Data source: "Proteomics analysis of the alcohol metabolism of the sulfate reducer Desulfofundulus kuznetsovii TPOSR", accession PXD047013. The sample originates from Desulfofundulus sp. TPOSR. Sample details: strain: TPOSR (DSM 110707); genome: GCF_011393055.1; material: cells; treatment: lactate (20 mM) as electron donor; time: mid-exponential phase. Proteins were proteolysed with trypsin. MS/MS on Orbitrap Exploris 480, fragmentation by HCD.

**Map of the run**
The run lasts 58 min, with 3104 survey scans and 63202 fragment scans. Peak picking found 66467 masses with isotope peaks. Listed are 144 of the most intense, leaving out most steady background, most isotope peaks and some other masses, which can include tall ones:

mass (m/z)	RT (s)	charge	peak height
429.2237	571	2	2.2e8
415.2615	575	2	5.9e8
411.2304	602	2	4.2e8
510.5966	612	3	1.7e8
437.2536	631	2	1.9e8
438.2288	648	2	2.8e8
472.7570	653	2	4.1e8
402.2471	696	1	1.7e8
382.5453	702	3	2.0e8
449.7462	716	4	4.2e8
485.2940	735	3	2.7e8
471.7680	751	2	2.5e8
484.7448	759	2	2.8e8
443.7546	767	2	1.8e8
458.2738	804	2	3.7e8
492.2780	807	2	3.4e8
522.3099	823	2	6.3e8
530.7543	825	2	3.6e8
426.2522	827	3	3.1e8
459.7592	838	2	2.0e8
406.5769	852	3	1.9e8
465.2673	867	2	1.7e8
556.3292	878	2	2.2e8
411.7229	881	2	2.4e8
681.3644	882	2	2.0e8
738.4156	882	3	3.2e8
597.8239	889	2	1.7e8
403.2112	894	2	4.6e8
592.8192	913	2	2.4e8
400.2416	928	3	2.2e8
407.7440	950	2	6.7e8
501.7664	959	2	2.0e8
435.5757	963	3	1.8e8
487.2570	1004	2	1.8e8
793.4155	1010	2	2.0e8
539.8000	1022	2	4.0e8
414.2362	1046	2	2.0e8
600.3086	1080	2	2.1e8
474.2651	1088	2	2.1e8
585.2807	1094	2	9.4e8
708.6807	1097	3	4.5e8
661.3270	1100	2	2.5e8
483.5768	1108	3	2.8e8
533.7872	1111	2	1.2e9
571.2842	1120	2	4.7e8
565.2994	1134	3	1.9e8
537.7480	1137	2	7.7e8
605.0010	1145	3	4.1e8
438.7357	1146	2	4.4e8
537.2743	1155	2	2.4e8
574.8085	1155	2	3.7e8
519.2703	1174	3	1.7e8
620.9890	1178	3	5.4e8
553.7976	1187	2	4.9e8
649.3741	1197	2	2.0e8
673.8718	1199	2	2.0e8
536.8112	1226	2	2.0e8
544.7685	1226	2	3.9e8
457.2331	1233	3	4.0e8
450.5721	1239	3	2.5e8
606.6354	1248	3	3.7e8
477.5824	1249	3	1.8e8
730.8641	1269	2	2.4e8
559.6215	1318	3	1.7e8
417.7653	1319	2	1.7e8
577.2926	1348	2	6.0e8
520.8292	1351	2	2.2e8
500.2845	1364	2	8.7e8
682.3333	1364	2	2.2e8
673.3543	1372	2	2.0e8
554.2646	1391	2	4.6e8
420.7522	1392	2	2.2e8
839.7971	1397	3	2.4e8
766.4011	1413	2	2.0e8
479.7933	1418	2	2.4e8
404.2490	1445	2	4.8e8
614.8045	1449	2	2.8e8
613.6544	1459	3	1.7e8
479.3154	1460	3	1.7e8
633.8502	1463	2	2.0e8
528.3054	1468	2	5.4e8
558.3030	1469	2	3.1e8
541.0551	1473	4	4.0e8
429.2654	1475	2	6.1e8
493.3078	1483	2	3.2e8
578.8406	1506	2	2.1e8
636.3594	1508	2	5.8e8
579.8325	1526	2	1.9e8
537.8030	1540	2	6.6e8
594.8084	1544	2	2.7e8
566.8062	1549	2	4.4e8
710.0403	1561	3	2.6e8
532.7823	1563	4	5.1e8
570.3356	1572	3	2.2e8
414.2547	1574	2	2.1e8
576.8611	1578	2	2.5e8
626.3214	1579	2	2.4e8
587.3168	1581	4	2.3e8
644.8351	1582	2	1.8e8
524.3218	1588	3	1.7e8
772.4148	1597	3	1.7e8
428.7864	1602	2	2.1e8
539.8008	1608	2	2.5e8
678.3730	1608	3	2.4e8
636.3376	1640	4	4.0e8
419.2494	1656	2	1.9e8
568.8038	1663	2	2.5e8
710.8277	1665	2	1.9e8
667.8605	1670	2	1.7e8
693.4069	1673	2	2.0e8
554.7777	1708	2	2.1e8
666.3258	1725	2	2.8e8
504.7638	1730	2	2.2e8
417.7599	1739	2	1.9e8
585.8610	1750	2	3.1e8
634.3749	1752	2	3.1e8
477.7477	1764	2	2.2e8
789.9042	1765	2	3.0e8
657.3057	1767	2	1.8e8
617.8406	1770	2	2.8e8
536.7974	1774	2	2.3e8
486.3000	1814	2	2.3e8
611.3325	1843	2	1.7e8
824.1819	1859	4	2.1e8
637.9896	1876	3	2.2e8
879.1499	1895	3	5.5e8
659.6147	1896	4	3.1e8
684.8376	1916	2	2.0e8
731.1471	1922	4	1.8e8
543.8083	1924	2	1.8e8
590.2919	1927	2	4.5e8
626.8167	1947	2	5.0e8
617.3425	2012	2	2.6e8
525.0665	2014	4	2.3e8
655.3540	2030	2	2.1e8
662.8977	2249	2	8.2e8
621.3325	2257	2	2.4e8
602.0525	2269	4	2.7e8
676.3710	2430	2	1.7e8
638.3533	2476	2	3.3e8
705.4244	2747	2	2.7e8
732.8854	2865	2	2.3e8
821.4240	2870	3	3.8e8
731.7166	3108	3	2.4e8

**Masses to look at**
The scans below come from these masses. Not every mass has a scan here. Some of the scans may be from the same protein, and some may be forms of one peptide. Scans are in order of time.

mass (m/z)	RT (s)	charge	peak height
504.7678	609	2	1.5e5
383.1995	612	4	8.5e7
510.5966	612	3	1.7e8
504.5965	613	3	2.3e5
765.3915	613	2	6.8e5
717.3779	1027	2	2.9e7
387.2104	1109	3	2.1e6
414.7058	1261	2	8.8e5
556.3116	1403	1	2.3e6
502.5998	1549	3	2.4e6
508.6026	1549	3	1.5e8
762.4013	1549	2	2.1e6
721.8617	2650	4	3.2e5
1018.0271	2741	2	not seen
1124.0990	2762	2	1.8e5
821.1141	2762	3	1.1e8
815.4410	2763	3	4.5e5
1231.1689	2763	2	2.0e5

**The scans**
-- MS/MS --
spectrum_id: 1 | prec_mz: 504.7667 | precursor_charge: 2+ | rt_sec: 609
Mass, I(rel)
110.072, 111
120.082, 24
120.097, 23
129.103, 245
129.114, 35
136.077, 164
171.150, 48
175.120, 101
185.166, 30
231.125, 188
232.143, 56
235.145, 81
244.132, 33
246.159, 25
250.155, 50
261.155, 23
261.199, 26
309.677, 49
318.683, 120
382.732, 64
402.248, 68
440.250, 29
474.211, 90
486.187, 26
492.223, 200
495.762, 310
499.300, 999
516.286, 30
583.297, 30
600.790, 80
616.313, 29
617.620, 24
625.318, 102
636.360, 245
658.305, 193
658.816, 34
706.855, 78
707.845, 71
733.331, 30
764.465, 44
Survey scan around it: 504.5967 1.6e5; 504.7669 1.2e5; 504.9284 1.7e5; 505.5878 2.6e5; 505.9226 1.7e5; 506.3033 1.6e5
Hits:
#1 EDKHPGVAR | very high
From: sulfate adenylyltransferase (SAMN02745219_03055, A0A1M6L4S9, Desulfofundulus thermosubterraneus)
Identified fragments:
110.07: imm. H
129.11: imm. R
175.12: y1
244.13: int. DK
246.16: y2
250.16: y5^2+
318.68: y6^2+
382.73: y7^2+
402.25: y4
440.25: y8^2+
492.22: b4-18
495.76: parent-18^2+
499.30: y5
636.36: y6
764.47: y7

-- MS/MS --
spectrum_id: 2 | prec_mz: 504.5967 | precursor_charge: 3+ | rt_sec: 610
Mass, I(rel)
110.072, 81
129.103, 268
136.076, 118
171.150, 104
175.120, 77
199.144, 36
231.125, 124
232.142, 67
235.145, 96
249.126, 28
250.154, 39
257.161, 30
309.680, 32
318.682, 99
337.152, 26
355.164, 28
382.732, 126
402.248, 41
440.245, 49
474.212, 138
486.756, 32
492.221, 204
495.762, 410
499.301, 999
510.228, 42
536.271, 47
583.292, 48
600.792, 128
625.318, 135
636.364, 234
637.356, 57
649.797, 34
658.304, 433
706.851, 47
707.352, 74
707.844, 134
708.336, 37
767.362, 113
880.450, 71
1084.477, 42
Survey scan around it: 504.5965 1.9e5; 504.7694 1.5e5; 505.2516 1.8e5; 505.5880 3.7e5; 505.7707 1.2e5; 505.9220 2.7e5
Hits:
#1 VYGTTE(-18.01)DKHPGVAR | low
#2 VYGT(-18.01)TEDKHPGVAR | very low
#3 VYGTT(-18.01)EDKHPGVAR | very low
From: sulfate adenylyltransferase (SAMN02745219_03055, A0A1M6L4S9, Desulfofundulus thermosubterraneus)
Identified fragments under the best match:
110.07: imm. H
136.08: imm. Y
175.12: y1
235.15: a2
250.15: y5^2+
318.68: y6^2+
337.15: int. E(-18.01)DK-18
355.16: int. E(-18.01)DK
382.73: y7^2+
402.25: y4
440.25: y8^2+
486.76: y9-18^2+
492.22: int. E(-18.01)DKH
495.76: y9^2+
499.30: y5
625.32: y12^2+
636.36: y6
706.85: y13^2+
707.35: y13^2+ M+1

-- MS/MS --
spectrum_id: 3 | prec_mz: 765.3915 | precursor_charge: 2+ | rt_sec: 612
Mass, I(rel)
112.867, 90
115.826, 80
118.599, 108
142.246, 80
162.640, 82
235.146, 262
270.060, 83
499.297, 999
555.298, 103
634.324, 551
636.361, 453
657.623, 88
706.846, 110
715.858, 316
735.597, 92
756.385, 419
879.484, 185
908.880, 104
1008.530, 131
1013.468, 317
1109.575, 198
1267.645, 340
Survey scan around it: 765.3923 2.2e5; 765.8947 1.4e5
Hits:
#1 VYGTTEDKHPGVAR | very high
From: sulfate adenylyltransferase (SAMN02745219_03055, A0A1M6L4S9, Desulfofundulus thermosubterraneus)
Identified fragments:
235.15: a2
499.30: y5
634.32: y12^2+
636.36: y6
706.85: y13-18^2+
715.86: y13^2+
756.39: parent-18^2+
879.48: y8
1008.53: y9
1013.47: b9-18
1109.58: y10
1267.65: y12

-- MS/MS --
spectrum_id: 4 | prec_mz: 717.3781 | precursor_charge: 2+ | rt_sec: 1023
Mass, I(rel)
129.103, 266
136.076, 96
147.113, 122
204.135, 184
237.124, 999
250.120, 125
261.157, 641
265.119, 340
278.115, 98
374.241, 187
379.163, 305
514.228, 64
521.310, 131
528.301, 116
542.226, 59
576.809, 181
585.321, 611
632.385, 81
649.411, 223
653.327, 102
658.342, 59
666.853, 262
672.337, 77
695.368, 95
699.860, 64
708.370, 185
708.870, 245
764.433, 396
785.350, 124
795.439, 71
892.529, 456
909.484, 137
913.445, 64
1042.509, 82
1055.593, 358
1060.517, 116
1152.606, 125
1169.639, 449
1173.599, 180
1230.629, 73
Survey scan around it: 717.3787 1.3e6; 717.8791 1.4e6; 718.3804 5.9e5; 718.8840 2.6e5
Hits:
#1 TYNYKDKFIGGK | very high
From: sulfate adenylyltransferase (SAMN02745219_03055, A0A1M6L4S9, Desulfofundulus thermosubterraneus)
Identified fragments:
129.10: y1-18
136.08: imm. Y
147.11: y1
204.14: y2
237.12: a2
250.12: int. YN-28
261.16: y3
265.12: b2
278.12: int. YN
374.24: y4
379.16: b3
514.23: a4
521.31: y5
528.30: y9^2+
542.23: b4
576.81: y10-17^2+
585.32: y10^2+
632.39: y6-17
649.41: y6
658.34: y11-17^2+
666.85: y11^2+
708.37: parent-18^2+
708.87: parent-17^2+
764.43: y7
785.35: b6
892.53: y8
913.45: b7
1042.51: b8-18
1055.59: y9
1060.52: b8
1152.61: y10-17
1169.64: y10
1173.60: b9
1230.63: b10

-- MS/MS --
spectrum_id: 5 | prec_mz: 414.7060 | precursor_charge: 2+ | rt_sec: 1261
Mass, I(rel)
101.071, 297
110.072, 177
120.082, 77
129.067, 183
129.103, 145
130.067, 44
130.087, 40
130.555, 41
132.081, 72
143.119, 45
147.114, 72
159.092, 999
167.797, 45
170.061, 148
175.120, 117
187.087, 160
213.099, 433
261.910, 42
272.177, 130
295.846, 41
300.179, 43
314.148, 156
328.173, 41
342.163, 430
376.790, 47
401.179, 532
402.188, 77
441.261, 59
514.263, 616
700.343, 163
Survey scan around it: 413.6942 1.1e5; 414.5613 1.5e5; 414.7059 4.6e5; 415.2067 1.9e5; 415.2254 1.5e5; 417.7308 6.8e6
Hits:
#1 GAWLSTHG | very high
From: sulfate adenylyltransferase (SAMN02745219_03055, A0A1M6L4S9, Desulfofundulus thermosubterraneus)
Identified fragments:
101.07: a2
110.07: imm. H
129.07: b2
159.09: imm. W
213.10: y2
314.15: y3
401.18: y4
514.26: y5
700.34: y6

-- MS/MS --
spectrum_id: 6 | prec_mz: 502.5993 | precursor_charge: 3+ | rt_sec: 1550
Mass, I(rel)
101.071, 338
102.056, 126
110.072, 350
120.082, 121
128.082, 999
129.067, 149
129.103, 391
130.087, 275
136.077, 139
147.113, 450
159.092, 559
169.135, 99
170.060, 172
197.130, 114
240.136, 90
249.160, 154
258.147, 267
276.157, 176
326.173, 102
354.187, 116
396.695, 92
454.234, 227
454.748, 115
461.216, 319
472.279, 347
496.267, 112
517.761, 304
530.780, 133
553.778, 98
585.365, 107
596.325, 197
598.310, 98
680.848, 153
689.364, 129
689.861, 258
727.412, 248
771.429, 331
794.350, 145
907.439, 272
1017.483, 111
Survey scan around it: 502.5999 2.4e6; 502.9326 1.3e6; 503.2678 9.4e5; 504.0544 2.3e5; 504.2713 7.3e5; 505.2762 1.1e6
Hits:
#1 GAWLST(-18.01)HGELPVEK | moderate
#2 GAWLS(-18.01)THGELPVEK | very low
From: sulfate adenylyltransferase (SAMN02745219_03055, A0A1M6L4S9, Desulfofundulus thermosubterraneus)
Identified fragments under the best match:
101.07: a2
102.06: imm. E
110.07: imm. H
129.07: b2
129.10: y1-18
130.09: y1-17
147.11: y1
159.09: imm. W
169.14: int. PV-28
197.13: int. PV
258.15: y2-18
276.16: y2
326.17: int. PVE
396.70: b8^2+
454.75: y8^2+
461.22: b9^2+
472.28: y4
496.27: y9^2+
517.76: b10^2+
530.78: y10-18^2+
585.37: y5
596.33: y11^2+
680.85: y12-17^2+
689.36: y12^2+
771.43: y7

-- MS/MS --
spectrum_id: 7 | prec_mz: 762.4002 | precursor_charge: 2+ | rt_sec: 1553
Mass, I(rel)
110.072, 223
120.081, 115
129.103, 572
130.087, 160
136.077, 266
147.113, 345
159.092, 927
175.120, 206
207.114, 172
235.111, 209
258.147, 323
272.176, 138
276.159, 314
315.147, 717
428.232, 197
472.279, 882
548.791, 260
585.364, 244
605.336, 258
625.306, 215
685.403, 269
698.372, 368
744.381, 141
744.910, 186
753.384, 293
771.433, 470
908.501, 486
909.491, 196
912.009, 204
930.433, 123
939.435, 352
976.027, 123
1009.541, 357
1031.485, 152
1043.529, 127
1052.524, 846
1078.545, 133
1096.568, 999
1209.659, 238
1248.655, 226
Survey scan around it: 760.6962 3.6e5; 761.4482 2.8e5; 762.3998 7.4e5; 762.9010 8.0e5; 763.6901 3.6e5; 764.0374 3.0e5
Compared with scan 5, this peptide measures about 695.39 Da heavier. Shifted by that mass: that scan's y2 to 908.50 (y8 here), y3 to 1009.54 (y9 here), y4 to 1096.57 (y10 here), y5 to 1209.66 (y11 here).
Hits:
#1 GAWLSTHGELPVEK | very high
From: sulfate adenylyltransferase (SAMN02745219_03055, A0A1M6L4S9, Desulfofundulus thermosubterraneus)
Identified fragments:
110.07: imm. H
129.10: y1-18
130.09: y1-17
147.11: y1
159.09: imm. W
258.15: y2-18
276.16: y2
315.15: b3
428.23: b4
472.28: y4
548.79: y10^2+
585.36: y5
605.34: y11^2+
698.37: y12^2+
753.38: parent-18^2+
771.43: y7
908.50: y8
939.44: b9
1009.54: y9
1052.52: b10
1078.55: y10-18
1096.57: y10
1209.66: y11
1248.66: b12

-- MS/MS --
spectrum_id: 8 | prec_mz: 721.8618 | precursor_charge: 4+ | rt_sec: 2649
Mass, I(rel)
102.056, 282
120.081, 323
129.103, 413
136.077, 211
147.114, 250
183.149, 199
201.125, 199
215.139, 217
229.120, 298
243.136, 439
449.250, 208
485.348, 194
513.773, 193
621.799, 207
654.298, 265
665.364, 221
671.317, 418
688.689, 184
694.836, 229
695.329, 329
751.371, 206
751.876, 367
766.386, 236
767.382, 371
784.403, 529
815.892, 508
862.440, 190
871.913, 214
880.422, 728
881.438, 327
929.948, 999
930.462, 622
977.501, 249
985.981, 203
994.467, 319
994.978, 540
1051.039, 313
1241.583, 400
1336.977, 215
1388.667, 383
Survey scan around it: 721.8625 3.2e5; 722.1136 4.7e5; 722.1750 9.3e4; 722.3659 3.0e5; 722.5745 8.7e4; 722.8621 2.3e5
Hits:
#1 QDKPMAILEVEEIFTYDKQEMAQK | high
From: sulfate adenylyltransferase (SAMN02745219_03055, A0A1M6L4S9, Desulfofundulus thermosubterraneus)
Identified fragments:
102.06: imm. E
120.08: imm. F
129.10: y1-18
136.08: imm. Y
147.11: y1
201.13: int. EV-28
215.14: int. LE-28
229.12: int. EV
243.14: int. LE
449.25: b8^2+
513.77: b9^2+
654.30: b6-17
671.32: b6
694.84: y11^2+
751.37: y12^2+
751.88: y12^2+ M+1
766.39: b7-18
767.38: b7-17
784.40: b7
815.89: y13^2+
862.44: y7
871.91: y14-17^2+
880.42: y14^2+
929.95: y15^2+
994.47: y16^2+
1241.58: y10
1388.67: y11

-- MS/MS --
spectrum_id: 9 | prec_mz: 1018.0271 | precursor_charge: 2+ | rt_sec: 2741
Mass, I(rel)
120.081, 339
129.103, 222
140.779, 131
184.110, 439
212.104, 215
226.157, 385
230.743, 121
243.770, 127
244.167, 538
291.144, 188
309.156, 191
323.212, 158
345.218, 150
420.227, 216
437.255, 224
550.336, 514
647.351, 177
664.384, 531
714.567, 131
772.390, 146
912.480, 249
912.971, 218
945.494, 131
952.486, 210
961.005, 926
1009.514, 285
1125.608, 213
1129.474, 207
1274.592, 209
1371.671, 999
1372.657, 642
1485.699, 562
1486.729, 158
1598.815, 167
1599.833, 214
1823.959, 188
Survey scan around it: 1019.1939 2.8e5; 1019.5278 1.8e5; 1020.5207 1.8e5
Hits:
#1 NPPKINPPFDEFFFTPK | very high
From: sulfate adenylyltransferase (SAMN02745219_03055, A0A1M6L4S9, Desulfofundulus thermosubterraneus)
Identified fragments:
120.08: imm. F
129.10: y1-18
184.11: a2
212.10: b2
226.16: y2-18
244.17: y2
291.14: b3-18
309.16: b3
323.21: int. PPK
345.22: y3
420.23: b4-17
437.26: b4
550.34: b5
647.35: b6-17
664.38: b6
772.39: b13^2+
912.48: y15^2+
952.49: y16-17^2+
961.01: y16^2+
1009.51: parent-17^2+
1274.59: y10
1371.67: y11
1485.70: y12
1598.82: y13
1823.96: y15

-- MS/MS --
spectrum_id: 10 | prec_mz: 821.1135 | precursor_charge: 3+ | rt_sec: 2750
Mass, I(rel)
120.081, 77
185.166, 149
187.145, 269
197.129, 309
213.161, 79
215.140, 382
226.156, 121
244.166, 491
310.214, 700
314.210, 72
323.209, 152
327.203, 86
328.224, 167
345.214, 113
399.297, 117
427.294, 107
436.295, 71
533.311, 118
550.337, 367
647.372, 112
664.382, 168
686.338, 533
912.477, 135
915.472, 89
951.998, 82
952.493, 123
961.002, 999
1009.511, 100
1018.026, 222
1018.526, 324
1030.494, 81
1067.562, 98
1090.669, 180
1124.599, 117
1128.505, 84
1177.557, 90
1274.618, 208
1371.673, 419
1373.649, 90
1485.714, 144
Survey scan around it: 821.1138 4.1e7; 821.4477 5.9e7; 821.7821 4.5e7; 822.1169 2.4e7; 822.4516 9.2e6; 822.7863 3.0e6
Compared with scan 9, this peptide measures about 426.28 Da heavier. Recurring here: that scan's y2, y3, y10, y11, y12, y15^2+ and y16^2+. Shifted by that mass: that scan's b6 to 1090.67 (b10 here).
Hits:
#1 ITLVNPPKINPPFDEFFFTPK | very high
From: sulfate adenylyltransferase (SAMN02745219_03055, A0A1M6L4S9, Desulfofundulus thermosubterraneus)
Identified fragments:
120.08: imm. F
185.17: int. LV-28
187.15: a2
197.13: b2-18
213.16: int. LV
215.14: b2
226.16: y2-18
244.17: y2
310.21: b3-18
314.21: int. TLV
323.21: int. PPK
327.20: y3-18
328.22: b3
345.21: y3
399.30: a4
427.29: b4
436.30: int. PPKI
550.34: int. PPKIN
686.34: y11^2+
912.48: y15^2+
915.47: y7
952.00: y16-18^2+
952.49: y16-17^2+
961.00: y16^2+
1009.51: y17-17^2+
1018.03: y17^2+
1018.53: y17^2+ M+1
1030.49: y8
1067.56: y18^2+
1090.67: b10
1177.56: y9
1274.62: y10
1371.67: y11
1485.71: y12

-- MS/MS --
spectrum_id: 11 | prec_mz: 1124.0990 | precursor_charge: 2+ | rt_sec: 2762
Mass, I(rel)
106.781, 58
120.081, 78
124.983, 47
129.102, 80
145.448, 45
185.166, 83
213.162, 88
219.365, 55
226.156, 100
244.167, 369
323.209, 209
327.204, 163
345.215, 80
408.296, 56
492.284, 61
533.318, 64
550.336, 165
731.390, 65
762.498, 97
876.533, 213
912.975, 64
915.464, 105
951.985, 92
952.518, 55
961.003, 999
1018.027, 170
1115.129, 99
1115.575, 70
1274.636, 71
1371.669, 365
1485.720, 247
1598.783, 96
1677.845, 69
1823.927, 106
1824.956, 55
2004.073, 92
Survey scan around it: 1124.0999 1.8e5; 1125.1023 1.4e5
Relative to scan 9, the neutral mass is about 212.14 Da heavier. Recurring here: scan 9's y2, y3, y11, y12, y13, y15 and y16^2+. Moved by the same mass: scan 9's b5 to 762.50 (b7 here), b6 to 876.53 (b8 here).
Hits:
#1 LVNPPKINPPFDEFFFTPK | very high
From: sulfate adenylyltransferase (SAMN02745219_03055, A0A1M6L4S9, Desulfofundulus thermosubterraneus)
Identified fragments:
120.08: imm. F
129.10: y1-18
185.17: a2
213.16: b2
226.16: y2-18
244.17: y2
323.21: int. PPK
327.20: b3
345.22: y3
492.28: y4
550.34: int. PPKIN
731.39: b13^2+
762.50: b7
876.53: b8
915.46: y7
951.99: b16^2+
961.00: y16^2+
1018.03: y17^2+
1115.58: parent-17^2+
1371.67: y11
1485.72: y12
1598.78: y13
1823.93: y15

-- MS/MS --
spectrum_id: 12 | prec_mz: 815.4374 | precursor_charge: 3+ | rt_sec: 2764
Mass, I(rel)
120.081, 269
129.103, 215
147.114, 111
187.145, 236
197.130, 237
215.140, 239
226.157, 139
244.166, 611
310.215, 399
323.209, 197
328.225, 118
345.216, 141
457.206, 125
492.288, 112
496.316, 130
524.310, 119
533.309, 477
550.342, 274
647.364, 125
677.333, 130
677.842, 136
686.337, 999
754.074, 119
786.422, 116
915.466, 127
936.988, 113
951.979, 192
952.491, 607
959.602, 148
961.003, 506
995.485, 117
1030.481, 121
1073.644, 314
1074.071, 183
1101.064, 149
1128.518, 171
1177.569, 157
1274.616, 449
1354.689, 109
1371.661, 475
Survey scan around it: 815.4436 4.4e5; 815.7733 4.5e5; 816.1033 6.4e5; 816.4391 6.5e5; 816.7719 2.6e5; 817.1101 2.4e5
Compared with scan 10, this peptide measures about 17.03 Da lighter. Shared peaks include scan 10's y2, y3, y7, y9, y10, y11, y11^2+ and y16^2+. Moved by the same mass: scan 10's b10 to 1073.64.
Hits:
#1 ITLVN(-17.03)PPKINPPFDEFFFTPK | moderate
From: sulfate adenylyltransferase (SAMN02745219_03055, A0A1M6L4S9, Desulfofundulus thermosubterraneus), if the peptide is right
Identified fragments:
120.08: imm. F
129.10: y1-18
147.11: y1
187.15: a2
197.13: b2-18
215.14: b2
226.16: y2-18
244.17: y2
310.22: b3-18
323.21: int. PPK
328.23: b3
345.22: y3
492.29: y4
496.32: a5
524.31: b5
550.34: int. PPKIN
677.33: y11-18^2+
686.34: y11^2+
786.42: y6
915.47: y7
952.49: y16-17^2+
959.60: b9
961.00: y16^2+
1073.64: b10
1101.06: b19^2+
1177.57: y9
1274.62: y10
1371.66: y11

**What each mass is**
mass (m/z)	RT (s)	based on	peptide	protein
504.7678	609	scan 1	EDKHPGVAR	sulfate adenylyltransferase (A0A1M6L4S9)
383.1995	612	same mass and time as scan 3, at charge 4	VYGTTEDKHPGVAR	sulfate adenylyltransferase (A0A1M6L4S9)
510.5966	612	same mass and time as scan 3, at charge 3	VYGTTEDKHPGVAR	sulfate adenylyltransferase (A0A1M6L4S9)
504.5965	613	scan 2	VYGTTE(-18.01)DKHPGVAR (site uncertain)	sulfate adenylyltransferase (A0A1M6L4S9)
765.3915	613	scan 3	VYGTTEDKHPGVAR	sulfate adenylyltransferase (A0A1M6L4S9)
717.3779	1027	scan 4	TYNYKDKFIGGK	sulfate adenylyltransferase (A0A1M6L4S9)
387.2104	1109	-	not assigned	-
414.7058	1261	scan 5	GAWLSTHG	sulfate adenylyltransferase (A0A1M6L4S9)
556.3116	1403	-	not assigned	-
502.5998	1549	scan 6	GAWLST(-18.01)HGELPVEK (site uncertain)	sulfate adenylyltransferase (A0A1M6L4S9)
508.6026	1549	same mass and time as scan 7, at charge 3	GAWLSTHGELPVEK	sulfate adenylyltransferase (A0A1M6L4S9)
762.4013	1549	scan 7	GAWLSTHGELPVEK	sulfate adenylyltransferase (A0A1M6L4S9)
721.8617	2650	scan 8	QDKPMAILEVEEIFTYDKQEMAQK	sulfate adenylyltransferase (A0A1M6L4S9)
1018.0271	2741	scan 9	NPPKINPPFDEFFFTPK	sulfate adenylyltransferase (A0A1M6L4S9)
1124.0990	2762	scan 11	LVNPPKINPPFDEFFFTPK	sulfate adenylyltransferase (A0A1M6L4S9)
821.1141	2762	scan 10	ITLVNPPKINPPFDEFFFTPK	sulfate adenylyltransferase (A0A1M6L4S9)
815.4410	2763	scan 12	ITLVN(-17.03)PPKINPPFDEFFFTPK (uncertain)	sulfate adenylyltransferase (A0A1M6L4S9), if the peptide is right
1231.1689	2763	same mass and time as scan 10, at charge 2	ITLVNPPKINPPFDEFFFTPK	sulfate adenylyltransferase (A0A1M6L4S9)

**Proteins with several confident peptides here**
- Scans 1, 2, 3, 4, 5, 6, 7, 8, 9, 10 and 11: 9 peptides of sulfate adenylyltransferase (SAMN02745219_03055, A0A1M6L4S9, Desulfofundulus thermosubterraneus). These scans cover residues 105-175 and 208-221 of its 420 residues. Scan 12 may belong here too.